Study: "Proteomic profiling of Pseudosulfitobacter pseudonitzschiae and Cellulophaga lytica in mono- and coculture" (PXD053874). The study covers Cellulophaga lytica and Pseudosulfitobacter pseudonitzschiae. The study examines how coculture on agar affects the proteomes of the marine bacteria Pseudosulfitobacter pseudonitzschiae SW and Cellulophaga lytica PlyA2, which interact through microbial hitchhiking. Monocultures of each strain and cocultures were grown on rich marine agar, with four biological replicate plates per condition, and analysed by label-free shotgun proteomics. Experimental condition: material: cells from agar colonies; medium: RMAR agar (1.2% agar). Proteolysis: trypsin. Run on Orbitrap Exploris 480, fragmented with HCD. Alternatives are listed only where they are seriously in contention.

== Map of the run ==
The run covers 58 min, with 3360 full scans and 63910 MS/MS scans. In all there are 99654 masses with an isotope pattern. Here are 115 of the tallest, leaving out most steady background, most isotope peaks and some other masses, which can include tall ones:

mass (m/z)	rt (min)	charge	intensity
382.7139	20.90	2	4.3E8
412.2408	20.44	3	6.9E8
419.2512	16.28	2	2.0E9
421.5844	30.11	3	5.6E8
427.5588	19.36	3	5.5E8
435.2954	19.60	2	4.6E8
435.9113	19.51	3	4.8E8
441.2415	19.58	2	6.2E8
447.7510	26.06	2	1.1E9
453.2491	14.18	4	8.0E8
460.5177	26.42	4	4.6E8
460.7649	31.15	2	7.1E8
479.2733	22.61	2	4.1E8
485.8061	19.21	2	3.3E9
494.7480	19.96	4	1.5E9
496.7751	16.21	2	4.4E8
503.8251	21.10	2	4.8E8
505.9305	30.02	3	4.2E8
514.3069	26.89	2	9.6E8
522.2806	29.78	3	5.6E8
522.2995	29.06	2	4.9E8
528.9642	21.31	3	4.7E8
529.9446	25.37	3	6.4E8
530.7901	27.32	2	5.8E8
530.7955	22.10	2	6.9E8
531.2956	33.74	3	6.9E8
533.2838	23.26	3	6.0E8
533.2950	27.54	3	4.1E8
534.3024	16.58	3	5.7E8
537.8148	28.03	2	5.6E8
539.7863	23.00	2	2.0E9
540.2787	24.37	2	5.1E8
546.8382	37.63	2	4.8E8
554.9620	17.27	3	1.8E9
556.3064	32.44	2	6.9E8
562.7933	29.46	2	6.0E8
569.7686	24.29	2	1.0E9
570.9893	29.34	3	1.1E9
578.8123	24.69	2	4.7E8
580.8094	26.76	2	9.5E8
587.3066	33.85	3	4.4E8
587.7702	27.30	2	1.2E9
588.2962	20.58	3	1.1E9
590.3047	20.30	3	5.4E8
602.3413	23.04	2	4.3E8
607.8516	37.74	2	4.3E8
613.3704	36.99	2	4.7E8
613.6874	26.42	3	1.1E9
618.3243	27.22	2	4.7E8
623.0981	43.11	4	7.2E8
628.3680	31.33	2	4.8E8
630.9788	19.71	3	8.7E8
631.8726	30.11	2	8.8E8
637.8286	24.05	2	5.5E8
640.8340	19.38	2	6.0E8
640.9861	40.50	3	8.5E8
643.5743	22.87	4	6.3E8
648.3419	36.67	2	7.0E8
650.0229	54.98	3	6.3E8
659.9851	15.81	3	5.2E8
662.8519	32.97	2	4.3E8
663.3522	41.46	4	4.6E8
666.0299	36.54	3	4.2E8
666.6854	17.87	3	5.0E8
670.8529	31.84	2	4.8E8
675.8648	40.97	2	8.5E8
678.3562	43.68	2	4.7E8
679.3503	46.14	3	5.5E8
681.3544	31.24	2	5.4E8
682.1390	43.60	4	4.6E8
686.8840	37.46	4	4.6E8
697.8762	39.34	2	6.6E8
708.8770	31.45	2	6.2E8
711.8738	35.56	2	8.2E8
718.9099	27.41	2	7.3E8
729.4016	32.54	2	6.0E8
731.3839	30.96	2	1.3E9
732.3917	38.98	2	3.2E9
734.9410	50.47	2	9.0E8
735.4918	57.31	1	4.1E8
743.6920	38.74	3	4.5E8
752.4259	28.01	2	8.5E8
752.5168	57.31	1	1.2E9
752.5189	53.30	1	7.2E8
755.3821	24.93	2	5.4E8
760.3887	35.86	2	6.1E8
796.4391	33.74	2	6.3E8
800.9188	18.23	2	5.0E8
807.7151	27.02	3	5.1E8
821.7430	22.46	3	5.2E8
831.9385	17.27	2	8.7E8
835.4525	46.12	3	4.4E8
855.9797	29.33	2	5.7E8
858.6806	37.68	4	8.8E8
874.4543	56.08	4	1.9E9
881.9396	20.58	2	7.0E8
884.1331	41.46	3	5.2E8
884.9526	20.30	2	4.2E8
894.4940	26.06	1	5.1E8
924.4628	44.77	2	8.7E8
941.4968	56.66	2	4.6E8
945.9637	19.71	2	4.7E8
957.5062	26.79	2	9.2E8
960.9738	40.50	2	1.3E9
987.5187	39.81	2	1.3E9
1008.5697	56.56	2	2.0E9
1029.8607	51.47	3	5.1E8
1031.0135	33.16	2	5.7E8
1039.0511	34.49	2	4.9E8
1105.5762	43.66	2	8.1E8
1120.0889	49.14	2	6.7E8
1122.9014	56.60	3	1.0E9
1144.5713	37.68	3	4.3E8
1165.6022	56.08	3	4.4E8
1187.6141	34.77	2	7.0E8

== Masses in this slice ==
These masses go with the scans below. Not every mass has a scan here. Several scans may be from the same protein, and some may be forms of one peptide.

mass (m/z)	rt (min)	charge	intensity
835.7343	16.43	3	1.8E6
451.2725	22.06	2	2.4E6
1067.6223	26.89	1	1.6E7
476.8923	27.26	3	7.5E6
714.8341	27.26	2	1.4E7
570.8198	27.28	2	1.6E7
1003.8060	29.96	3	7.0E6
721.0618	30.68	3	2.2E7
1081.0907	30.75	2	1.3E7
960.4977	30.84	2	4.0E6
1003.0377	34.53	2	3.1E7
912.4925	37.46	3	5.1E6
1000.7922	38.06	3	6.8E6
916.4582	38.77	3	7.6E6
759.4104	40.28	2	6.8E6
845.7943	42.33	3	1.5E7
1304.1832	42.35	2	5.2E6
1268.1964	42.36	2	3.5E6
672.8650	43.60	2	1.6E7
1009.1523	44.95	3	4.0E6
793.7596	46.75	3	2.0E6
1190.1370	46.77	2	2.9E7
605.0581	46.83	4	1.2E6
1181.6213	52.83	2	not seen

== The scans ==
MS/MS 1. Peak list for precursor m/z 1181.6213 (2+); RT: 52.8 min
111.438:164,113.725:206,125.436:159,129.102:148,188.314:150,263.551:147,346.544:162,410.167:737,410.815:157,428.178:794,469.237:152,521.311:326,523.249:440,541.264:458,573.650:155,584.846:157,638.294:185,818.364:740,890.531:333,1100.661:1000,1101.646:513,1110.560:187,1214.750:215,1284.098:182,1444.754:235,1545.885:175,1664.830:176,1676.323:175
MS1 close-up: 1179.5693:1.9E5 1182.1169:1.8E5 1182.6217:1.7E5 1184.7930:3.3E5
Match: [-17.0265]-QTNTINYTTELPLAQGIKFNL
P(correct): 90%
Source protein: aldehyde dehydrogenase (NAD(+)) (Celly_1128, F0RFK8)
Annotation: 1100.66: y(10), 428.18: b(4), 818.36: b(7), 410.17: b(4)-H2O, 541.26: b(5), 523.25: b(5)-H2O, 521.31: y(4)

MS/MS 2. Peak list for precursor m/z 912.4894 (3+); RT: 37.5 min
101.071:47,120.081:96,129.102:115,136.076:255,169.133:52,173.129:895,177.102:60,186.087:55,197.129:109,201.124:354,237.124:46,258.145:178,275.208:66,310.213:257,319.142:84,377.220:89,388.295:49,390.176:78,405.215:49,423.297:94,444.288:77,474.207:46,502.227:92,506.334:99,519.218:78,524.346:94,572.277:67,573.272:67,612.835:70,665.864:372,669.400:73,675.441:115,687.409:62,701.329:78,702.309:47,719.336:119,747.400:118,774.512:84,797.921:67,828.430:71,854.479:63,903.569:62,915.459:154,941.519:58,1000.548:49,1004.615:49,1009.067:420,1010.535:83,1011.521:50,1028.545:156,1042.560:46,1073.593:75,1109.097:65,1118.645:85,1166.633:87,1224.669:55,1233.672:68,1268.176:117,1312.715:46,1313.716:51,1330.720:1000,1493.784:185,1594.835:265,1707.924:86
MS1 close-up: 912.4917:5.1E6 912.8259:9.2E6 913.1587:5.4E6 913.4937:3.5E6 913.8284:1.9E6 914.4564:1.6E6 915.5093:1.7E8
Match: TVGFNAEPVLITYPDNTEVSSIIKK
P(correct): 99%
Source protein: Uncharacterized conserved protein UCP033563 (Celly_3278, F0RF78)
Annotation: 1330.72: y(12), 173.13: a(2), 1009.07: y(18)^2, 665.86: y(12)^2, 201.12: b(2), 1594.84: y(14), 310.21: internal-PVL, 136.08: Imm-Y, 1493.78: y(13), 258.15: b(3), 1028.55: b(10), 915.46: b(9), 719.34: b(7), 747.40: y(13)^2, 1268.18: y(23)^2, 675.44: y(6), 129.10: y(1)-H2O, 197.13: internal-PV, 120.08: Imm-F, 524.35: internal-PVLIT, 423.30: internal-PVLI, 502.23: b(5)-NH3, 377.22: a(4), 1707.92: y(15), 1118.65: y(10), 319.14: internal-GFN, 774.51: y(7), 1010.54: b(10)-H2O, 390.18: internal-GFNA, 701.33: b(7)-H2O, 1073.59: y(19)^2, 1233.67: y(11), 797.92: y(14)^2, 573.27: b(6)-NH3, 572.28: b(6)-H2O, 275.21: y(2), 1109.10: y(20)^2, 687.41: internal-PVLITY, 1224.67: b(12)-H2O, 186.09: internal-NA, 169.13: internal-PV-CO, 1313.72: y(12)-H2O 13C, 1011.52: b(10)-NH3, 1000.55: y(18)-NH3^2, 405.22: b(4), 388.30: y(3), 702.31: b(7)-NH3, 1312.72: y(12)-H2O

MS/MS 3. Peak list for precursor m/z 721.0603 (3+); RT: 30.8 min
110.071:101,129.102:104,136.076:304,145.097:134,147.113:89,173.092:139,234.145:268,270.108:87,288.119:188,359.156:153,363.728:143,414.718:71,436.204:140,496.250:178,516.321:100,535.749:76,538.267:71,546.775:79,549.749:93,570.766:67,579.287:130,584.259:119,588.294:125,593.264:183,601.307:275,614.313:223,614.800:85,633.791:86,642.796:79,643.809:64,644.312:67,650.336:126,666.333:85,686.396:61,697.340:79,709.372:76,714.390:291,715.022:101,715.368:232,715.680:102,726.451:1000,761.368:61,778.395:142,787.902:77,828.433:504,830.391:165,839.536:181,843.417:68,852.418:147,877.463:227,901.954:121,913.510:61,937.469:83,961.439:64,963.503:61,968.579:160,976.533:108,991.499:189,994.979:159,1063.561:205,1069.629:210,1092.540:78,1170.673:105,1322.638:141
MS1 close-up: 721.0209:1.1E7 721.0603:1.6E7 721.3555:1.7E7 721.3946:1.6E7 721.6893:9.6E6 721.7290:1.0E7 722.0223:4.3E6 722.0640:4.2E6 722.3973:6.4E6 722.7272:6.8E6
Match: RQTNTINYTTELPLAQGIK
P(correct): 99%
Source protein: aldehyde dehydrogenase (NAD(+)) (Celly_1128, F0RFK8)
Annotation: 726.45: y(7), 828.43: b(7), 136.08: Imm-Y, 714.39: b(6), 601.31: b(5), 1069.63: y(10), 991.50: b(8), 839.54: y(8), 496.25: b(8)^2, 968.58: y(9), 363.73: y(7)^2, 1322.64: b(11), 588.29: b(10)-H2O^2, 1170.67: y(11), 129.10: y(1)-H2O, 516.32: y(5), 147.11: y(1), 546.78: b(9)^2, 1092.54: b(9), 414.72: b(7)^2, 538.27: b(9)-NH3^2, 963.50: a(8), 686.40: a(6)
Another precursor seems to contribute: ATDAVEKDMHSVVQTISDSK [z=3] - 173.09: b(2), 234.15: y(2), 288.12: b(3), 359.16: b(4), 436.20: y(4), 650.34: y(6), 715.37: b(7), 778.40: y(7), 830.39: b(8), 877.46: y(8), 976.53: y(9), 1063.56: y(10)

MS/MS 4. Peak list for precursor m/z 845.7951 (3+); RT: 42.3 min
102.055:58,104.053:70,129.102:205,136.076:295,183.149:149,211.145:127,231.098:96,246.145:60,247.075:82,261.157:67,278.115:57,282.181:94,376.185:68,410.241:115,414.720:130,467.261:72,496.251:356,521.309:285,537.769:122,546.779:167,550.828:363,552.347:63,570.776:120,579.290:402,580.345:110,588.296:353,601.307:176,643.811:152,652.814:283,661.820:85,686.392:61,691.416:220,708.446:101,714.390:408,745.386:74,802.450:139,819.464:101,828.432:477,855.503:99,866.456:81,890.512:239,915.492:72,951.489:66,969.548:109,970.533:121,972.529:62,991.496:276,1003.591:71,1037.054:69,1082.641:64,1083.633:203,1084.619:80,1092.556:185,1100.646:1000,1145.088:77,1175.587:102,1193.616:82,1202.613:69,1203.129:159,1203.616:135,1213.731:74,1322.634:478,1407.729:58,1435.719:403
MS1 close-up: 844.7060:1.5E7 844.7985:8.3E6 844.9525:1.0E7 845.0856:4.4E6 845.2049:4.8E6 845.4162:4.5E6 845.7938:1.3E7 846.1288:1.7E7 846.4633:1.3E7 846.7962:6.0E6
Relative to scan 3, the neutral mass is about 374.20 Da heavier. Recurring here: that scan's b(5), b(6), b(7), b(7)^2, b(8), b(8)^2, b(9)^2 and b(11). Shifted by that mass, divided by the ion's charge: scan 3's y(1) to 521.31 (y(4) here), y(5) to 890.51 (y(8) here), y(7) to 1100.65 (y(10) here), y(7)^2 to 550.83 (y(10)^2 here), y(8) to 1213.73 (y(11) here).
Match: RQTNTINYTTELPLAQGIKFNL
P(correct): 99%
Source protein: aldehyde dehydrogenase (NAD(+)) (Celly_1128, F0RFK8)
Annotation: 1100.65: y(10), 1322.63: b(11), 828.43: b(7), 714.39: b(6), 1435.72: b(12), 550.83: y(10)^2, 496.25: b(8)^2, 588.30: b(10)-H2O^2, 136.08: Imm-Y, 521.31: y(4), 652.81: b(11)-H2O^2, 991.50: b(8), 890.51: y(8), 691.42: y(6), 601.31: b(5), 546.78: b(9)^2, 183.15: internal-LP-CO, 802.45: y(7)-NH3, 414.72: b(7)^2, 211.15: internal-LP, 537.77: b(9)-H2O^2, 410.24: y(7)^2, 580.35: internal-PLAQGI, 1175.59: b(10)-H2O, 231.10: internal-TE, 282.18: internal-PLA, 661.82: b(11)^2, 1213.73: y(11), 467.26: internal-PLAQG, 1003.59: y(9), 376.19: y(3)-NH3, 261.16: y(4)^2, 951.49: b(17)^2, 686.39: a(6), 246.15: y(2), 102.06: Imm-E, 1407.73: a(12), 278.12: internal-NY

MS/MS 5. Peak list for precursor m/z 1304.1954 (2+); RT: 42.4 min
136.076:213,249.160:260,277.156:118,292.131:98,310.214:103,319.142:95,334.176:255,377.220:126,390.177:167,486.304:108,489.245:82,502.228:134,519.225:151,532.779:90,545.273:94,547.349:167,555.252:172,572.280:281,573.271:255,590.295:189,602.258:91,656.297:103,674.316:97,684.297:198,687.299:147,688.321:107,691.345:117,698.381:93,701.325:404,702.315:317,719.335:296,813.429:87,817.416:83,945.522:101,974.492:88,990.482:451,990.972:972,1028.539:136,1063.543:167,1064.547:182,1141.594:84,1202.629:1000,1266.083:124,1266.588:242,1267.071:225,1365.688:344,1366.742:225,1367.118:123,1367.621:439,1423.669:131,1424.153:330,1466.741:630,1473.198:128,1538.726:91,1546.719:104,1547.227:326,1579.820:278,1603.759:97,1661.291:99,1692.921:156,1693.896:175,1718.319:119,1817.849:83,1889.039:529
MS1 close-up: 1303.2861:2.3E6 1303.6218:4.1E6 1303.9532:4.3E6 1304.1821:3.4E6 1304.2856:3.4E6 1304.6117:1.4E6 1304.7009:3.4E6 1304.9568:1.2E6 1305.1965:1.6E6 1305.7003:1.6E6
Compared with scan 2, the neutral mass is about 128.07 Da lighter. The peaks in common include scan 2's b(7) and b(10). Shifted by that mass: that scan's y(12) to 1202.63 (y(11) here), y(13) to 1365.69 (y(12) here), y(14) to 1466.74 (y(13) here), y(15) to 1579.82 (y(14) here).
Match: TVGFNAEPVLITYPDNTEVSSIIK
P(correct): 90%
Source protein: Uncharacterized conserved protein UCP033563 (Celly_3278, F0RF78)
Annotation: 1202.63: y(11), 1466.74: y(13), 1889.04: y(17), 701.33: b(7)-H2O, 1365.69: y(12), 702.32: b(7)-NH3, 719.34: b(7), 572.28: b(6)-H2O, 1579.82: y(14), 573.27: b(6)-NH3, 136.08: Imm-Y, 590.30: b(6), 547.35: y(5), 390.18: internal-GFNA, 1692.92: y(15), 1028.54: b(10), 502.23: b(5)-NH3, 691.35: a(7), 310.21: internal-PVL, 319.14: internal-GFN

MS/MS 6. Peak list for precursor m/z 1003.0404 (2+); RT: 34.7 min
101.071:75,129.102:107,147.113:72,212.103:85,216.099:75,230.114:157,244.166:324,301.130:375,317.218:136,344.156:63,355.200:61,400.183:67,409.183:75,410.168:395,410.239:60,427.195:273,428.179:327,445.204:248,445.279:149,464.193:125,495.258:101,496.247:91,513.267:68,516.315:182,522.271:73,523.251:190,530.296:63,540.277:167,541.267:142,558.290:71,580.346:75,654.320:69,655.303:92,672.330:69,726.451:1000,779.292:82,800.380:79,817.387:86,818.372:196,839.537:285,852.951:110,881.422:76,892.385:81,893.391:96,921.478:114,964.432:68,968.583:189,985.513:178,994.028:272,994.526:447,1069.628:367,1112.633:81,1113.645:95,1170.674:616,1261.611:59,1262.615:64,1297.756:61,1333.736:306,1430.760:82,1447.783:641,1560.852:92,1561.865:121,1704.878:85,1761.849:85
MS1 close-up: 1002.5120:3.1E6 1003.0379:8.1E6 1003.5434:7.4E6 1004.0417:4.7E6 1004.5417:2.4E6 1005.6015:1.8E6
Relative to scan 3, the neutral mass is about 156.09 Da lighter. Shared peaks include scan 3's y(1), y(5), y(7), y(8), y(9), y(10) and y(11). Shifted by that mass: scan 3's b(5) to 445.20 (b(4) here), b(6) to 558.29 (b(5) here), b(7) to 672.33 (b(6) here).
Match: QTNTINYTTELPLAQGIK
P(correct): 99%
Source protein: aldehyde dehydrogenase (NAD(+)) (Celly_1128, F0RFK8)
Annotation: 726.45: y(7), 1447.78: y(13), 1170.67: y(11), 994.53: prec-NH3^2, 1069.63: y(10), 428.18: b(4)-NH3, 1333.74: y(12), 839.54: y(8), 427.20: b(4)-H2O, 994.03: prec-H2O^2, 445.20: b(4), 818.37: b(7)-NH3, 968.58: y(9), 516.32: y(5), 540.28: b(5)-H2O, 230.11: b(2), 445.28: y(4), 541.27: b(5)-NH3, 317.22: y(3), 1561.87: y(14) 13C, 129.10: y(1)-H2O, 655.30: b(6)-NH3, 1560.85: y(14), 817.39: b(7)-H2O, 212.10: b(2)-H2O, 1430.76: y(13)-NH3, 580.35: internal-PLAQGI, 216.10: internal-TN, 101.07: a(1), 147.11: y(1), 558.29: b(5), 672.33: b(6), 654.32: b(6)-H2O, 1262.62: b(11)-H2O 13C, 344.16: b(3), 530.30: a(5), 410.24: internal-PLAQ, 1261.61: b(11)-H2O

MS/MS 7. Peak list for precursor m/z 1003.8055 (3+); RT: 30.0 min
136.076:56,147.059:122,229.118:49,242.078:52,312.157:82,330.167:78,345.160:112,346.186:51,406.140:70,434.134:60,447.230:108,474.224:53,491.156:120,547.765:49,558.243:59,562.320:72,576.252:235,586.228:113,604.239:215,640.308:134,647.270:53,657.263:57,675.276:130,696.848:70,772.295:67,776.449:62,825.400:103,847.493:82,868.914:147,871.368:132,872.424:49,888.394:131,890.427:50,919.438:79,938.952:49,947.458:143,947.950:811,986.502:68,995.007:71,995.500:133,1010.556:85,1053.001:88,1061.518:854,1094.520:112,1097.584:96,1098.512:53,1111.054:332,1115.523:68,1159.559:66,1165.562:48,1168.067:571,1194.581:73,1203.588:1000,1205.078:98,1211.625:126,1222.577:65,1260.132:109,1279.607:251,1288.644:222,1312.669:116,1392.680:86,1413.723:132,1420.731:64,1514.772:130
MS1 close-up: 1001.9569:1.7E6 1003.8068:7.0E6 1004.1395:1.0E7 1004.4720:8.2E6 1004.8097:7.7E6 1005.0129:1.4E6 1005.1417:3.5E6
Match: GSDC[+71.0371]GIANVNIGTSGAEIGGAFGGEKETGGGR
P(correct): 90%
Source protein: aldehyde dehydrogenase (NAD(+)) (Celly_1128, F0RFK8)
Annotation: 1203.59: y(26)^2, 1061.52: y(23)^2, 947.95: y(21)^2, 1168.07: y(25)^2, 1111.05: y(24)^2, 1279.61: y(14), 1288.64: y(28)^2, 604.24: b(6), 868.91: y(19)^2, 947.46: y(10), 640.31: y(14)^2, 995.50: y(22)-H2O^2, 871.37: b(9)-NH3, 888.39: b(9), 675.28: b(7), 491.16: b(5), 586.23: b(6)-H2O, 1094.52: y(11), 345.16: internal-C[+71.0371]GI, 1260.13: y(27)^2, 447.23: y(5), 825.40: y(18)^2, 1053.00: y(23)-NH3^2, 1392.68: y(15), 919.44: y(20)^2, 1194.58: y(26)-H2O^2, 406.14: a(4), 696.85: y(15)^2, 1115.52: b(11), 772.30: b(8)-NH3, 1159.56: y(25)-NH3^2, 1222.58: y(13), 434.13: b(4), 657.26: b(7)-H2O, 474.22: y(10)^2, 242.08: b(3)-H2O, 346.19: y(4), 890.43: y(9), 938.95: y(21)-H2O^2, 547.77: y(11)^2, 872.42: y(9)-H2O, 1165.56: y(12)

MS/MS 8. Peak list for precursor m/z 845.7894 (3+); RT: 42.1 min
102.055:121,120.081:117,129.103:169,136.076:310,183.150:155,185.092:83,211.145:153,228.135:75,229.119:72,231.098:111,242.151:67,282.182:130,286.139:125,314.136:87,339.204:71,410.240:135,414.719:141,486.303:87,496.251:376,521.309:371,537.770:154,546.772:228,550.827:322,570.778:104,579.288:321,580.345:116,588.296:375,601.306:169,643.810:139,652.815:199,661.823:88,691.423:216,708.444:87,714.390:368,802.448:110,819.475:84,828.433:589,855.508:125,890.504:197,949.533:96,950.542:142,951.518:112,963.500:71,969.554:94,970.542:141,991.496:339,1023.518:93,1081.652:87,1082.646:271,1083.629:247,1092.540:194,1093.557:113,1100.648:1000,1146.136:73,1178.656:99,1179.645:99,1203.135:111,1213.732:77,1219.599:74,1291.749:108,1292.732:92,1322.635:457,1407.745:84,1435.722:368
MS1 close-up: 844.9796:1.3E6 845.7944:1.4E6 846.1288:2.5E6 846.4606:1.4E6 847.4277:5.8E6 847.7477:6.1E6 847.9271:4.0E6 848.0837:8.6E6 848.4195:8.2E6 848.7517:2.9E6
Same precursor as scan 4 and at about the same time. Shared peaks include that scan's b(11)^2, b(12), y(4), y(7)^2, y(8), y(10), y(10)^2 and y(11).
Match: RQTNTINYTTELPLAQGIKFNL
P(correct): 99%
Source protein: aldehyde dehydrogenase (NAD(+)) (Celly_1128, F0RFK8)
Annotation: 1100.65: y(10), 828.43: b(7), 1322.64: b(11), 496.25: b(8)^2, 588.30: b(10)-H2O^2, 521.31: y(4), 1435.72: b(12), 714.39: b(6), 991.50: b(8), 550.83: y(10)^2, 136.08: Imm-Y, 1083.63: y(10)-NH3, 546.77: b(9)^2, 652.82: b(11)-H2O^2, 890.50: y(8), 1092.54: b(9), 601.31: b(5), 183.15: internal-LP-CO, 537.77: b(9)-H2O^2, 211.15: internal-LP, 414.72: b(7)^2, 410.24: y(7)^2, 282.18: internal-PLA, 102.06: Imm-E, 120.08: Imm-F, 580.35: internal-PLAQGI, 231.10: internal-TE, 802.45: y(7)-NH3, 661.82: b(11)^2, 819.48: y(7), 1213.73: y(11), 228.14: y(2)-H2O, 229.12: y(2)-NH3, 963.50: a(8)

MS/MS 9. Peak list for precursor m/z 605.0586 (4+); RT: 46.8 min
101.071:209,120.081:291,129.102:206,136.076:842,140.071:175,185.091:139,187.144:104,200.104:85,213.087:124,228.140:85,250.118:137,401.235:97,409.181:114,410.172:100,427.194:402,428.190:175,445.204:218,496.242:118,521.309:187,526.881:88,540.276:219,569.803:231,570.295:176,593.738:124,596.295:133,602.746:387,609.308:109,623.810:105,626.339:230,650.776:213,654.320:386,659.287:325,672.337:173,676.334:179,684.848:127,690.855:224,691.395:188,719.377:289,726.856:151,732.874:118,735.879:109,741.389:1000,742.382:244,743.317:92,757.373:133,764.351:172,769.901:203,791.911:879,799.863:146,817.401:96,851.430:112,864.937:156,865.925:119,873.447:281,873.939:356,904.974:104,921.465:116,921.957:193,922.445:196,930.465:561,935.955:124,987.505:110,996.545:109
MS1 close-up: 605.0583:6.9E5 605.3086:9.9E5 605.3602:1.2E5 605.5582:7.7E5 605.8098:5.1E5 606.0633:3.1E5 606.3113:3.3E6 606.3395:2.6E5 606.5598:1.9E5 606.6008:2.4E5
Match: unknown

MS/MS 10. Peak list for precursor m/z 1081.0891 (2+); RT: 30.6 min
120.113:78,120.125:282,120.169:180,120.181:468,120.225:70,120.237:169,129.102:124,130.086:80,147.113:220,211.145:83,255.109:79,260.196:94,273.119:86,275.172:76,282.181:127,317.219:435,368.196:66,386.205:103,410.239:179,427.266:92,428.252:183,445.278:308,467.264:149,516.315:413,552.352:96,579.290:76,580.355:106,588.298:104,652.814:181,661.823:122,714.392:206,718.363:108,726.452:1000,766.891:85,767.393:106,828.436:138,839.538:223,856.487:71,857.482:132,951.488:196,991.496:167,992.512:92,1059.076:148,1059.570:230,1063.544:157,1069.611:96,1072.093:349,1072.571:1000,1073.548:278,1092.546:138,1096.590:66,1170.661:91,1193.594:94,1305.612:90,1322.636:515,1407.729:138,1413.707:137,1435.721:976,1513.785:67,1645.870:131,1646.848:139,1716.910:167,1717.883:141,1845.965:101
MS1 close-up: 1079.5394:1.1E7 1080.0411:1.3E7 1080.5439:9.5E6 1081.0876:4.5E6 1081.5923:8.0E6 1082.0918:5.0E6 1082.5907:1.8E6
Same neutral mass as scan 3, at another charge and at about the same time. Recurring here: that scan's b(7), b(8), b(9), b(11), y(1), y(5), y(7) and y(8).
Match: RQTNTINYTTELPLAQGIK
P(correct): 99%
Source protein: aldehyde dehydrogenase (NAD(+)) (Celly_1128, F0RFK8)
Annotation: 726.45: y(7), 1072.57: prec-NH3^2, 1435.72: b(12), 1322.64: b(11), 317.22: y(3), 516.32: y(5), 445.28: y(4), 839.54: y(8), 147.11: y(1), 714.39: b(6), 951.49: b(17)^2, 428.25: y(4)-NH3, 652.81: b(11)-H2O^2, 410.24: internal-PLAQ, 1716.91: b(15), 991.50: b(8), 467.26: internal-PLAQG, 828.44: b(7), 1092.55: b(9), 1407.73: a(12), 1645.87: b(14), 282.18: internal-PLA, 129.10: y(1)-H2O, 661.82: b(11)^2, 718.36: b(12)^2, 767.39: b(13)^2 13C, 588.30: b(10)-H2O^2, 260.20: y(2), 1193.59: b(10), 427.27: y(4)-H2O, 1305.61: b(11)-NH3, 766.89: b(13)^2, 211.15: internal-LP, 130.09: y(1)-NH3

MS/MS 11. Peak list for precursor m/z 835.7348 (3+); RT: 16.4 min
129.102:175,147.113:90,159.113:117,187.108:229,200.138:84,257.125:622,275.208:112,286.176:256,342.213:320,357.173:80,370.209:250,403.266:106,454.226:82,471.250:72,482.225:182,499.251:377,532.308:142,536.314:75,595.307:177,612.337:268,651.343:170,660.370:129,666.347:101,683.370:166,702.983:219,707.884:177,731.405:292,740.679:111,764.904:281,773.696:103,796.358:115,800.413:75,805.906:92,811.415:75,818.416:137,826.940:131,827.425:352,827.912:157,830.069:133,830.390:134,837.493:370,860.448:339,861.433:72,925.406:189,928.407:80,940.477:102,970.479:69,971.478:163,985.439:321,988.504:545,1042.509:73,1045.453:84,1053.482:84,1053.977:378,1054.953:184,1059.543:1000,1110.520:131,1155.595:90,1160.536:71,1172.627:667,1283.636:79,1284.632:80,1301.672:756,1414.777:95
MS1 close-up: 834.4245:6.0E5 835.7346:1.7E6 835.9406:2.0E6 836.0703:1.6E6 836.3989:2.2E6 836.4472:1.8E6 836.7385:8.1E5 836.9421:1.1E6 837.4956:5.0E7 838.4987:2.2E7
Match: SVVIHNSDLTEEQKENTEYNR
P(correct): 90%
Source protein: Peptidase U61 LD-carboxypeptidase A (Celly_0229, F0RH26)
Annotation: 1053.98: y(17)^2, 985.44: y(16)^2, 286.18: b(3), 187.11: b(2), 925.41: y(7), 830.07: prec-NH3^3, 1110.52: y(18)^2, 159.11: a(2), 796.36: y(6), 740.68: y(18)^3, 773.70: y(19)^3, 1053.48: y(8), 1045.45: y(17)-NH3^2, 928.41: y(15)^2, 536.31: b(5)
Another precursor seems to contribute: AANIELAQEAQEQKK [z=2] - 147.11: y(1), 257.13: b(3), 275.21: y(2), 370.21: b(4), 403.27: y(3), 499.25: b(5), 532.31: y(4), 612.34: b(6), 660.37: y(5), 683.37: b(7), 731.41: y(6), 860.45: y(7), 940.48: b(9), 988.50: y(8), 1059.54: y(9), 1172.63: y(10), 1301.67: y(11)

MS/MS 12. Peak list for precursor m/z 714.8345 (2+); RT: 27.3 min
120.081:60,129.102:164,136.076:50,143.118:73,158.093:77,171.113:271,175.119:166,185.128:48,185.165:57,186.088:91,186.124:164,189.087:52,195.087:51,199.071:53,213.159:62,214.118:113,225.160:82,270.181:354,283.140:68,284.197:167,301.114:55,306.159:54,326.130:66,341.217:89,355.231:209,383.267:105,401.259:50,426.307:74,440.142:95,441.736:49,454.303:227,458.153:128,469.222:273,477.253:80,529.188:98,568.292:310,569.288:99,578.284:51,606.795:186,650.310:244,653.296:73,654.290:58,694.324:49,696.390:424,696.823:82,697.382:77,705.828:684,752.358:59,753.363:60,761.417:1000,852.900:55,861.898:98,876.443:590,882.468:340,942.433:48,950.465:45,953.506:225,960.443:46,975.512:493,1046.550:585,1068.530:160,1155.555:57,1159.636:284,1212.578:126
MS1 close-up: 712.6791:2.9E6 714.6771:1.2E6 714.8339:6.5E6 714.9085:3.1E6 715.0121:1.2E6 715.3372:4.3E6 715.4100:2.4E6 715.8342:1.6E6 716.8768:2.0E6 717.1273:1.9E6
Match: ESGSDAWKVYMR
P(correct): 99%
Source protein: aldehyde dehydrogenase (NAD(+)) (Celly_1128, F0RFK8)
Annotation: 705.83: prec-H2O^2, 696.39: y(5), 882.47: y(6), 568.29: y(4), 469.22: y(3), 650.31: y(11)^2, 953.51: y(7), 606.80: y(10)^2, 175.12: y(1), 1068.53: y(8), 458.15: b(5)-H2O, 1212.58: y(10), 529.19: b(6)-H2O, 477.25: y(7)^2, 158.09: y(1)-NH3, 1155.56: y(9), 306.16: y(2), 199.07: b(2)-H2O, 189.09: a(2), 578.28: y(9)^2, 136.08: Imm-Y, 441.74: y(6)^2, 942.43: b(9)-H2O, 960.44: b(9)

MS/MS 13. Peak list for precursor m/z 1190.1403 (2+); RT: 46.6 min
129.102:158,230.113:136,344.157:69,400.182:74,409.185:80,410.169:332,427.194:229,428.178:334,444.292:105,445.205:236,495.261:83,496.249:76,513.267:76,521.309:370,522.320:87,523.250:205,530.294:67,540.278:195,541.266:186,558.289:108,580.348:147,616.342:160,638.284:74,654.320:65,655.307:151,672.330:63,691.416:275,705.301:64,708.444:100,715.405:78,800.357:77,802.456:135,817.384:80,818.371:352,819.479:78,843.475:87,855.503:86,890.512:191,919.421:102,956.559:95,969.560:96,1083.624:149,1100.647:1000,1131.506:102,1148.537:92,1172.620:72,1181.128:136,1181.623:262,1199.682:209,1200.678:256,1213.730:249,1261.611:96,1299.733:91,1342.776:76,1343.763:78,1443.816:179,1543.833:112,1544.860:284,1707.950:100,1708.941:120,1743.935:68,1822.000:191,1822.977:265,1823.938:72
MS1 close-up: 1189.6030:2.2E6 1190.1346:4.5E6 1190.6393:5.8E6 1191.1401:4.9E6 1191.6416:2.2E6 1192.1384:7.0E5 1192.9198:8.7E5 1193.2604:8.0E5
Against scan 1, this peptide measures about 17.04 Da heavier. Shared peaks include that scan's y(4) and y(10). Moved by the same mass: that scan's b(4) to 445.21, b(5) to 558.29.
Match: QTNTINYTTELPLAQGIKFNL
P(correct): 99%
Source protein: aldehyde dehydrogenase (NAD(+)) (Celly_1128, F0RFK8)
Annotation: 1100.65: y(10), 521.31: y(4), 818.37: b(7)-NH3, 428.18: b(4)-NH3, 1544.86: y(14), 691.42: y(6), 1181.62: prec-NH3^2, 1213.73: y(11), 445.21: b(4), 427.19: b(4)-H2O, 540.28: b(5)-H2O, 890.51: y(8), 541.27: b(5)-NH3, 1443.82: y(13), 655.31: b(6)-NH3, 1083.62: y(10)-NH3, 580.35: internal-PLAQGI, 1181.13: prec-H2O^2, 230.11: b(2), 802.46: y(7)-NH3, 1708.94: y(15) 13C, 558.29: b(5), 919.42: b(8)-NH3, 1707.95: y(15), 1261.61: b(11)-H2O, 1148.54: b(10)-H2O, 817.38: b(7)-H2O, 819.48: y(7), 1342.78: y(12), 344.16: b(3), 530.29: a(5), 654.32: b(6)-H2O, 672.33: b(6)

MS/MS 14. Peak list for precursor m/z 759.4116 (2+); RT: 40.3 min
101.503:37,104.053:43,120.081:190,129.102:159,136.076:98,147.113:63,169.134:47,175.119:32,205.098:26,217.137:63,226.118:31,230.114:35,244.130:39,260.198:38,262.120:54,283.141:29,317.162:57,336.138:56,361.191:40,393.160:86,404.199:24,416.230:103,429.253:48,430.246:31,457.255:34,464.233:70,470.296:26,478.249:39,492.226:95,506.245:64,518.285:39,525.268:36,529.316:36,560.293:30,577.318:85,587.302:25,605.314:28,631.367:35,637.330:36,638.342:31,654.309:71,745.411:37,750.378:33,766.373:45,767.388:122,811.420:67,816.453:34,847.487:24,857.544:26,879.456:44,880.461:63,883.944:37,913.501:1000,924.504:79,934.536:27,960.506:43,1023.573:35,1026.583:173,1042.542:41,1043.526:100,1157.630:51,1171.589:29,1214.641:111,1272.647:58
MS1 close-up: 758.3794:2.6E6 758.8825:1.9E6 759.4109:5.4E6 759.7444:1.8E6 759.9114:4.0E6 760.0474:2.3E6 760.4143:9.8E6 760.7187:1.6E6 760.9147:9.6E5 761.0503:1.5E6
Match: VGFGMIPANIEELK
P(correct): 90%
Source protein: Uncharacterized conserved protein UCP033563 (Celly_3278, F0RF78)
Annotation: 913.50: y(8), 120.08: Imm-F, 1026.58: y(9), 129.10: a(2), 1214.64: y(11), 492.23: b(5), 393.16: internal-GFGM, 577.32: a(6), 654.31: internal-PANIEE, 464.23: a(5), 147.11: y(1), 336.14: internal-FGM, 262.12: internal-GFG, 1157.63: y(10), 104.05: Imm-M, 361.19: b(4), 518.29: y(4), 260.20: y(2), 745.41: y(6), 525.27: internal-PANIE, 631.37: y(5), 457.26: y(8)^2, 816.45: y(7), 283.14: internal-PAN, 605.31: b(6), 205.10: internal-GF, 587.30: b(6)-H2O

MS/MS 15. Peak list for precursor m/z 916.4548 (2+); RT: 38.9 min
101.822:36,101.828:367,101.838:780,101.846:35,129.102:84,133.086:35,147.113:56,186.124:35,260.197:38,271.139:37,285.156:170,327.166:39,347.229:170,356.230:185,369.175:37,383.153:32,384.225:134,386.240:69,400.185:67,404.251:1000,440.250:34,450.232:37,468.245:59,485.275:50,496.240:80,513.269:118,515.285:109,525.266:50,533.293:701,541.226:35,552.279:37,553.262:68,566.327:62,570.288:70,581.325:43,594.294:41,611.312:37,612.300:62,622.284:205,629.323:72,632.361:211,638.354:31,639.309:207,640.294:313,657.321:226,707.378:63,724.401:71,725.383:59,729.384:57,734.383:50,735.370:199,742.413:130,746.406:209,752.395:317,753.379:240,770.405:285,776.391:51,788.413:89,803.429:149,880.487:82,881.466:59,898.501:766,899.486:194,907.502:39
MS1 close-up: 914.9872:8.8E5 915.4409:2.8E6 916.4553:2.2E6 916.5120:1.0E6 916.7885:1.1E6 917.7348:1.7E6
Match: none found

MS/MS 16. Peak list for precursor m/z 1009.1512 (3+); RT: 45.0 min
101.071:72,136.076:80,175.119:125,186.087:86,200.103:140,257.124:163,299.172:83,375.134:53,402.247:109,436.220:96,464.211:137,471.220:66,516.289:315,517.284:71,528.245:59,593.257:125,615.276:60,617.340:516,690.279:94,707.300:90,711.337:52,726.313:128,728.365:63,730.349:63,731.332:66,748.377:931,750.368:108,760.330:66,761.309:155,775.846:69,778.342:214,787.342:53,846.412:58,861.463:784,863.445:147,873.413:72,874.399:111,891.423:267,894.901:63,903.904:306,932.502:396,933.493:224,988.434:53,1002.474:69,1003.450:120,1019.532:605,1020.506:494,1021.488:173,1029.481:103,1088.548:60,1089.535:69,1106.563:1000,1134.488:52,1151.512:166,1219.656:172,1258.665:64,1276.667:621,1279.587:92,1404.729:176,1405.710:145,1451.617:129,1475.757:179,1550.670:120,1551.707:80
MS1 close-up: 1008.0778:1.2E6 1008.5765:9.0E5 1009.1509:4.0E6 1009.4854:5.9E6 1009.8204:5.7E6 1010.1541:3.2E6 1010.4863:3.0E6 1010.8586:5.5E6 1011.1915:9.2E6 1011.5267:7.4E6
Match: YSGGVENALEMQN[+0.9840]GVAQGLSSAIMTNNLR
P(correct): 80%
Not ruled out: YSGGVENALEMQ[+0.9840]NGVAQGLSSAIMTNNLR, probability 10%
The peaks do not settle the modification site.
Source protein: aldehyde dehydrogenase (NAD(+)) (Celly_1128, F0RFK8)
Annotation for the first candidate: 1106.56: y(10), 748.38: y(6), 861.46: y(7), 1276.67: y(12), 1019.53: y(9), 617.34: y(5), 932.50: y(8), 516.29: y(4), 891.42: b(9), 778.34: b(8), 1475.76: y(14), 1404.73: y(13), 1219.66: y(11), 1151.51: b(11), 257.12: internal-AQG, 761.31: b(8)-NH3, 200.10: internal-AQ, 464.21: b(5), 1451.62: b(14), 175.12: y(1), 593.26: b(6), 1550.67: b(15), 1003.45: b(10)-NH3, 874.40: b(9)-NH3, 402.25: y(3), 436.22: a(5), 690.28: b(7)-NH3, 707.30: b(7), 186.09: internal-NA, 299.17: internal-NAL, 136.08: Imm-Y, 873.41: b(9)-H2O, 101.07: Imm-Q, 1089.54: y(10)-NH3, 760.33: b(8)-H2O, 1258.67: y(12)-H2O, 1088.55: y(10)-H2O, 375.13: internal-MQN[+0.9840], 1134.49: b(11)-NH3

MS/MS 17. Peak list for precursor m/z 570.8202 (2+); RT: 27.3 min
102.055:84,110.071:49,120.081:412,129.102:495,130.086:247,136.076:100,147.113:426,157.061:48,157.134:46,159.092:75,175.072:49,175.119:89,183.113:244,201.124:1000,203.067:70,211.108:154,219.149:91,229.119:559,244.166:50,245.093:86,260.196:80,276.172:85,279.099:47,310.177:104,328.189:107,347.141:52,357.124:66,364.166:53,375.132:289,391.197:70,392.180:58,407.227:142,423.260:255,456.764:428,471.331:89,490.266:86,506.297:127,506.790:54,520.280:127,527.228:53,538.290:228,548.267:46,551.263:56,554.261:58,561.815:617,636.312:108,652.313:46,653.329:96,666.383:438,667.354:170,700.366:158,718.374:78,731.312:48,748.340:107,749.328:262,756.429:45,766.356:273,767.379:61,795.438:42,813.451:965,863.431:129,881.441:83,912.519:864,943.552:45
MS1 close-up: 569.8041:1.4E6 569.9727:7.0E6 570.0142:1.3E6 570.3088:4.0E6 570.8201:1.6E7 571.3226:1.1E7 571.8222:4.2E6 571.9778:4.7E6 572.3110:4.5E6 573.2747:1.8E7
Match: EVVFKDYLK
P(correct): 99%
Source protein: Uncharacterized conserved protein UCP033563 (Celly_3278, F0RF78)
Annotation: 201.12: a(2), 813.45: y(6), 912.52: y(7), 561.82: prec-H2O^2, 229.12: b(2), 129.10: y(1)-H2O, 666.38: y(5), 456.76: y(7)^2, 147.11: y(1), 120.08: Imm-F, 423.26: y(3), 130.09: y(1)-NH3, 538.29: y(4), 700.37: b(6)-H2O, 211.11: b(2)-H2O, 407.23: y(6)^2, 863.43: b(7)-H2O, 520.28: y(4)-H2O, 506.30: y(8)^2, 328.19: b(3), 310.18: b(3)-H2O, 136.08: Imm-Y, 490.27: internal-VFKD, 276.17: internal-FK, 102.06: a(1), 881.44: b(7), 260.20: y(2), 718.37: b(6), 391.20: internal-FKD, 392.18: internal-DYL, 554.26: internal-FKDY, 279.10: internal-DY, 795.44: y(6)-H2O

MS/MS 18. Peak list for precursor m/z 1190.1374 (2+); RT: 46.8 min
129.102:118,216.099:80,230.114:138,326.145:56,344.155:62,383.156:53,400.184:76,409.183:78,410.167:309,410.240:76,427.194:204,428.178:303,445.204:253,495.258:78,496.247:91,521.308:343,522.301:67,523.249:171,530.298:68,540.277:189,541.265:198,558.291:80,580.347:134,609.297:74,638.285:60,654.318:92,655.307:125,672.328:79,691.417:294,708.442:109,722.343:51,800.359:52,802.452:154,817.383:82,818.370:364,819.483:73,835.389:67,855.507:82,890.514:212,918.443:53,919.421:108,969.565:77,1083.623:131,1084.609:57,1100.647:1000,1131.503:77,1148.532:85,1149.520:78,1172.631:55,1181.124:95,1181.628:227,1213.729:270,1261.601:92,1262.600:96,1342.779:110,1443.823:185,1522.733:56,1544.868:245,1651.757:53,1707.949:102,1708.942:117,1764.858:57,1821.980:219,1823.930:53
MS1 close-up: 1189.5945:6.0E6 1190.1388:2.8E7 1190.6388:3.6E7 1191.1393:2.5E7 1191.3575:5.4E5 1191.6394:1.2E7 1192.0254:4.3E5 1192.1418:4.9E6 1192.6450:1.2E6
Same precursor as scan 13 and at about the same time. Recurring here: scan 13's y(7), y(8), y(10), y(11), y(12), y(13), y(14) and y(15).
Match: QTNTINYTTELPLAQGIKFNL
P(correct): 99%
Source protein: aldehyde dehydrogenase (NAD(+)) (Celly_1128, F0RFK8)
Annotation: 1100.65: y(10), 818.37: b(7)-NH3, 521.31: y(4), 428.18: b(4)-NH3, 691.42: y(6), 1213.73: y(11), 445.20: b(4), 1544.87: y(14), 1181.63: prec-NH3^2, 1821.98: y(16), 890.51: y(8), 427.19: b(4)-H2O, 541.27: b(5)-NH3, 540.28: b(5)-H2O, 1443.82: y(13), 802.45: y(7)-NH3, 230.11: b(2), 580.35: internal-PLAQGI, 1083.62: y(10)-NH3, 655.31: b(6)-NH3, 1708.94: y(15) 13C, 1342.78: y(12), 919.42: b(8)-NH3, 1707.95: y(15), 1262.60: b(11)-NH3, 1181.12: prec-H2O^2, 1261.60: b(11)-H2O, 654.32: b(6)-H2O, 1148.53: b(10)-H2O, 817.38: b(7)-H2O, 216.10: internal-TN, 558.29: b(5), 672.33: b(6), 1149.52: b(10)-NH3, 410.24: internal-PLAQ, 819.48: y(7), 835.39: b(7), 344.16: b(3), 326.15: b(3)-H2O, 918.44: b(8)-H2O

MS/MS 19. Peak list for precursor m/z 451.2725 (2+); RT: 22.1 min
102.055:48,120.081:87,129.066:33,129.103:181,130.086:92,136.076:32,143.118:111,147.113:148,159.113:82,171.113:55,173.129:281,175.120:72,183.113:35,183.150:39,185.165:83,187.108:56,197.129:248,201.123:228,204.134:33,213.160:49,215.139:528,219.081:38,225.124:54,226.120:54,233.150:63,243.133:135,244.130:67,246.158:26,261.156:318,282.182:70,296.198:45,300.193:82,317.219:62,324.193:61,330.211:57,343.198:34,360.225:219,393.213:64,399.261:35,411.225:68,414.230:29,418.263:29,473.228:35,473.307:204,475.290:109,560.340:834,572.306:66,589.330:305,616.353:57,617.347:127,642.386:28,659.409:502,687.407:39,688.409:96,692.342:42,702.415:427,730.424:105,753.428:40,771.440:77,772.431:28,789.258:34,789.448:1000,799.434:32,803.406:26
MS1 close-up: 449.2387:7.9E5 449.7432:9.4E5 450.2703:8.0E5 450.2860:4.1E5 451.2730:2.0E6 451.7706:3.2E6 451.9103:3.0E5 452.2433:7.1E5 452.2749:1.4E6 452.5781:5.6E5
Match: EIVSLVNK
P(correct): 99%
Source protein: Uncharacterized conserved protein UCP033563 (Celly_3278, F0RF78)
Annotation: 560.34: y(5), 215.14: a(2), 659.41: y(6), 261.16: y(2), 173.13: internal-SL-CO, 201.12: internal-SL, 360.23: y(3), 473.31: y(4), 129.10: y(1)-H2O, 147.11: y(1), 243.13: b(2), 130.09: y(1)-NH3, 185.17: internal-IV-CO, 159.11: internal-VS-CO, 300.19: internal-IVS, 282.18: internal-IVS-H2O, 411.23: b(4)-H2O, 244.13: y(2)-NH3, 324.19: b(3)-H2O, 330.21: y(6)^2, 187.11: internal-VS, 225.12: b(2)-H2O, 213.16: internal-IV, 102.06: a(1), 183.11: internal-SL-H2O, 399.26: internal-VSLV, 343.20: y(3)-NH3, 642.39: y(6)-NH3

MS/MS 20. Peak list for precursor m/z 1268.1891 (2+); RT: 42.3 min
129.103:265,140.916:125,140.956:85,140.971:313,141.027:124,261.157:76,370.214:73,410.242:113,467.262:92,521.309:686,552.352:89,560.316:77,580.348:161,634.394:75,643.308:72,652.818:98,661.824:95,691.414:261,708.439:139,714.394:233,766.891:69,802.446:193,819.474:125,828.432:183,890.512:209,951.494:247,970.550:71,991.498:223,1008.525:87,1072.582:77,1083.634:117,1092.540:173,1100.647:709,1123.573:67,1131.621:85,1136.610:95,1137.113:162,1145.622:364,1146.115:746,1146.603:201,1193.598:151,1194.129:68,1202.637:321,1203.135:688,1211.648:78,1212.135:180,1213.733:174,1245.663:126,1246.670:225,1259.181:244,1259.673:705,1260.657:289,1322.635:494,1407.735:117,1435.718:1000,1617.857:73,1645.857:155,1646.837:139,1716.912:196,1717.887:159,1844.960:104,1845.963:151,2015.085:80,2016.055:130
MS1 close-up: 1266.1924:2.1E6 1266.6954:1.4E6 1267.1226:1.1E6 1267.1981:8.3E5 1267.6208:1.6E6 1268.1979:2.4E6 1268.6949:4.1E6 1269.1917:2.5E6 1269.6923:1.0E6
The same neutral mass as scan 4, in a different charge state and at about the same time. Recurring here: scan 4's b(11)^2, b(12), b(17)^2, y(4), y(6), y(8), y(10) and y(11).
Match: RQTNTINYTTELPLAQGIKFNL
P(correct): 99%
Source protein: aldehyde dehydrogenase (NAD(+)) (Celly_1128, F0RFK8)
Annotation: 1435.72: b(12), 1146.12: b(20)^2 13C, 1100.65: y(10), 1259.67: prec-NH3^2, 1203.14: b(21)^2 13C, 521.31: y(4), 1322.64: b(11), 1145.62: b(20)^2, 1202.64: b(21)^2, 691.41: y(6), 951.49: b(17)^2, 1259.18: prec-H2O^2, 714.39: b(6), 991.50: b(8), 890.51: y(8), 1716.91: b(15), 802.45: y(7)-NH3, 828.43: b(7), 1213.73: y(11), 1092.54: b(9), 1137.11: b(20)-NH3^2, 580.35: internal-PLAQGI, 1645.86: b(14), 1845.96: b(16) 13C, 1193.60: b(10), 819.47: y(7), 1407.74: a(12), 1083.63: y(10)-NH3, 410.24: internal-PLAQ, 1844.96: b(16), 652.82: b(11)-H2O^2, 661.82: b(11)^2, 1136.61: b(20)-H2O^2, 467.26: internal-PLAQG, 2015.09: b(18), 634.39: y(5), 1617.86: a(14), 766.89: b(13)^2, 1194.13: b(21)-NH3^2

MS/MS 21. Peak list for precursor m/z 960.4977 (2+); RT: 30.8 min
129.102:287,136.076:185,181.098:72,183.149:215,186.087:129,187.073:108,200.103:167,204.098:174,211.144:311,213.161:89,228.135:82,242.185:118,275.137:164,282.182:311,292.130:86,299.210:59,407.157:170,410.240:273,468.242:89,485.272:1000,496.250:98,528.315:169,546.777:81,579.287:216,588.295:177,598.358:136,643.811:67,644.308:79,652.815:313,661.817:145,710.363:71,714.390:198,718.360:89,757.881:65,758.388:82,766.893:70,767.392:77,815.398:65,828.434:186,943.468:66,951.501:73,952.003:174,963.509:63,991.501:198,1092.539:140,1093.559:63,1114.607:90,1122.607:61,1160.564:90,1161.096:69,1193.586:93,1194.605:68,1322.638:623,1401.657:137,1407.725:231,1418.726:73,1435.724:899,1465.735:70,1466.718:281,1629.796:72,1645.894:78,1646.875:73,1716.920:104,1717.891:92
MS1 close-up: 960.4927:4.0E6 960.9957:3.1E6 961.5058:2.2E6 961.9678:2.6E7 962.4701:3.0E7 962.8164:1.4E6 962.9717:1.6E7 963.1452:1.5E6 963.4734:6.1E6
Compared with scan 3, this peptide measures about 241.18 Da lighter. Recurring here: that scan's b(6), b(7), b(8), b(8)^2, b(9), b(9)^2 and b(11). Moved by the same mass: that scan's y(5) to 275.14 (y(3) here), y(7) to 485.27 (y(5) here), y(8) to 598.36 (y(6) here).
Match: RQTNTINYTTELPLAQG
P(correct): 99%
Source protein: aldehyde dehydrogenase (NAD(+)) (Celly_1128, F0RFK8)
Annotation: 485.27: y(5), 1435.72: b(12), 1322.64: b(11), 652.82: b(11)-H2O^2, 211.14: internal-LP, 282.18: internal-PLA, 410.24: internal-PLAQ, 1407.73: a(12), 183.15: internal-LP-CO, 714.39: b(6), 991.50: b(8), 828.43: b(7), 136.08: Imm-Y, 588.30: b(10)-H2O^2, 204.10: y(2), 200.10: internal-AQ, 275.14: y(3), 661.82: b(11)^2, 1092.54: b(9), 598.36: y(6), 186.09: y(2)-H2O, 187.07: y(2)-NH3, 1716.92: b(15), 496.25: b(8)^2, 1193.59: b(10), 718.36: b(12)^2, 468.24: y(5)-NH3, 758.39: b(13)-NH3^2, 228.14: internal-IN, 546.78: b(9)^2, 767.39: b(13)^2 13C, 951.50: prec-H2O^2, 710.36: y(7)-NH3, 766.89: b(13)^2, 757.88: b(13)-H2O^2, 963.51: a(8)

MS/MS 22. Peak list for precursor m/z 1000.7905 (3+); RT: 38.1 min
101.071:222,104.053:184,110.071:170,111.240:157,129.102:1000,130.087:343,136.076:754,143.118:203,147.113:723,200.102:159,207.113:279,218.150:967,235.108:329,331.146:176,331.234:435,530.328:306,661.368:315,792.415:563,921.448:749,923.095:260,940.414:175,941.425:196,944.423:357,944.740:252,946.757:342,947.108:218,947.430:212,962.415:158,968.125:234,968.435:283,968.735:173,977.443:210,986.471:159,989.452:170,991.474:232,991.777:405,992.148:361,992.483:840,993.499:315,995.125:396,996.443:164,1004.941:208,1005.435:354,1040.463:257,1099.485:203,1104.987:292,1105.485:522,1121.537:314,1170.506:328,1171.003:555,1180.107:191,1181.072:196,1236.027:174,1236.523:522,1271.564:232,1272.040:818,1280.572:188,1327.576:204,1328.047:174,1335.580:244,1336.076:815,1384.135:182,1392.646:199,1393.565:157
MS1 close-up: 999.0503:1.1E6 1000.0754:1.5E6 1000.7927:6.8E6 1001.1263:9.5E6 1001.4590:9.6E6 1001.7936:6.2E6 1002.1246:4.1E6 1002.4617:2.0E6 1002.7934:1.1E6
Match: no peptide assigned

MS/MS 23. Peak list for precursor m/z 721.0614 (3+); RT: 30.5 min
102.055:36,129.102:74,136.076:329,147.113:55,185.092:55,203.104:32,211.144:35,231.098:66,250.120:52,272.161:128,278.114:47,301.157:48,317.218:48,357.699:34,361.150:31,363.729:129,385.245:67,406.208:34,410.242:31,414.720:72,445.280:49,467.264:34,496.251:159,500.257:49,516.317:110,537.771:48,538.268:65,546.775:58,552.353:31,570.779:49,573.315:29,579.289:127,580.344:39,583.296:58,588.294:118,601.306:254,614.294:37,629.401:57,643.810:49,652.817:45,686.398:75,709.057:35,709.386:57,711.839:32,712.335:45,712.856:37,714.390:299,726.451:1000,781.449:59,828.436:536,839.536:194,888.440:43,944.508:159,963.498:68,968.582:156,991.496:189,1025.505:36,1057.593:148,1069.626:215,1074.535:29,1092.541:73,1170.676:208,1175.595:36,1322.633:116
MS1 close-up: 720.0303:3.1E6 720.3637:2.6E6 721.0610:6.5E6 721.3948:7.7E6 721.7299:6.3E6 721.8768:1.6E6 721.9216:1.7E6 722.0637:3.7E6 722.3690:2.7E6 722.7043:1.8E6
Same neutral mass as scan 10, in a different charge state and at about the same time. Recurring here: scan 10's b(9), b(11), y(1), y(3), y(4), y(5), y(7) and y(8).
Match: RQTNTINYTTELPLAQGIK
P(correct): 99%
Source protein: aldehyde dehydrogenase (NAD(+)) (Celly_1128, F0RFK8)
Annotation: 726.45: y(7), 828.44: b(7), 136.08: Imm-Y, 714.39: b(6), 601.31: b(5), 1069.63: y(10), 1170.68: y(11), 839.54: y(8), 991.50: b(8), 496.25: b(8)^2, 968.58: y(9), 363.73: y(7)^2, 588.29: b(10)-H2O^2, 1322.63: b(11), 516.32: y(5), 686.40: a(6), 129.10: y(1)-H2O, 1092.54: b(9), 414.72: b(7)^2, 963.50: a(8), 231.10: internal-TE, 538.27: b(9)-NH3^2, 546.78: b(9)^2, 583.30: b(5)-H2O, 629.40: y(6), 185.09: internal-TT-H2O, 147.11: y(1), 250.12: internal-NY-CO, 445.28: y(4), 500.26: b(4), 317.22: y(3), 537.77: b(9)-H2O^2, 301.16: b(5)^2, 278.11: internal-NY, 652.82: b(11)-H2O^2, 580.34: internal-PLAQGI, 102.06: Imm-E, 211.14: internal-LP, 467.26: internal-PLAQG, 406.21: b(7)-NH3^2, 357.70: b(6)^2, 203.10: internal-TT, 410.24: internal-PLAQ, 1074.54: b(9)-H2O

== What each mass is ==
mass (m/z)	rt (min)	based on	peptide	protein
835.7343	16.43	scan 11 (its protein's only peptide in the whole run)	SVVIHNSDLTEEQKENTEYNR	Peptidase U61 LD-carboxypeptidase A (F0RH26) (rests on one peptide)
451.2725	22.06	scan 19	EIVSLVNK	Uncharacterized conserved protein UCP033563 (F0RF78)
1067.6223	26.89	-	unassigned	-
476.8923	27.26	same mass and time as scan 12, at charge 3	ESGSDAWKVYMR	aldehyde dehydrogenase (NAD(+)) (F0RFK8)
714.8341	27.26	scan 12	ESGSDAWKVYMR	aldehyde dehydrogenase (NAD(+)) (F0RFK8)
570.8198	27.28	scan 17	EVVFKDYLK	Uncharacterized conserved protein UCP033563 (F0RF78)
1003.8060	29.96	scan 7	GSDC[+71.0371]GIANVNIGTSGAEIGGAFGGEKETGGGR	aldehyde dehydrogenase (NAD(+)) (F0RFK8)
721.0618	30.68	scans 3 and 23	RQTNTINYTTELPLAQGIK	aldehyde dehydrogenase (NAD(+)) (F0RFK8)
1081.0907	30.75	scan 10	RQTNTINYTTELPLAQGIK	aldehyde dehydrogenase (NAD(+)) (F0RFK8)
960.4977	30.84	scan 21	RQTNTINYTTELPLAQG	aldehyde dehydrogenase (NAD(+)) (F0RFK8)
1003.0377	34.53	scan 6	QTNTINYTTELPLAQGIK	aldehyde dehydrogenase (NAD(+)) (F0RFK8)
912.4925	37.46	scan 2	TVGFNAEPVLITYPDNTEVSSIIKK	Uncharacterized conserved protein UCP033563 (F0RF78)
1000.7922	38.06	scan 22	unassigned	-
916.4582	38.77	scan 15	unassigned	-
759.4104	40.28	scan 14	VGFGMIPANIEELK	Uncharacterized conserved protein UCP033563 (F0RF78)
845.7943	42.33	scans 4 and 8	RQTNTINYTTELPLAQGIKFNL	aldehyde dehydrogenase (NAD(+)) (F0RFK8)
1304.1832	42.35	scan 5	TVGFNAEPVLITYPDNTEVSSIIK	Uncharacterized conserved protein UCP033563 (F0RF78)
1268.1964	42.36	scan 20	RQTNTINYTTELPLAQGIKFNL	aldehyde dehydrogenase (NAD(+)) (F0RFK8)
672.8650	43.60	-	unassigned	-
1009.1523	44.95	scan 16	YSGGVENALEMQN[+0.9840]GVAQGLSSAIMTNNLR (site uncertain)	aldehyde dehydrogenase (NAD(+)) (F0RFK8)
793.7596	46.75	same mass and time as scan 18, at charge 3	QTNTINYTTELPLAQGIKFNL	aldehyde dehydrogenase (NAD(+)) (F0RFK8)
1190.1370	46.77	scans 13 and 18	QTNTINYTTELPLAQGIKFNL	aldehyde dehydrogenase (NAD(+)) (F0RFK8)
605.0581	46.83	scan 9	unassigned	-
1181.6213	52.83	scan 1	[-17.0265]-QTNTINYTTELPLAQGIKFNL	aldehyde dehydrogenase (NAD(+)) (F0RFK8)

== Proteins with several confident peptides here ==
- Scans 1, 3, 4, 6, 7, 8, 10, 12, 13, 16, 18, 20, 21 and 23: 8 peptides of aldehyde dehydrogenase (NAD(+)) (Celly_1128, F0RFK8). These scans cover residues 414-442 and 452-517 of its 517 residues.
- Scans 2, 5, 14, 17 and 19: 5 peptides of Uncharacterized conserved protein UCP033563 (Celly_3278, F0RF78). These scans cover residues 129-162, 355-362 and 370-383 of its 412 residues.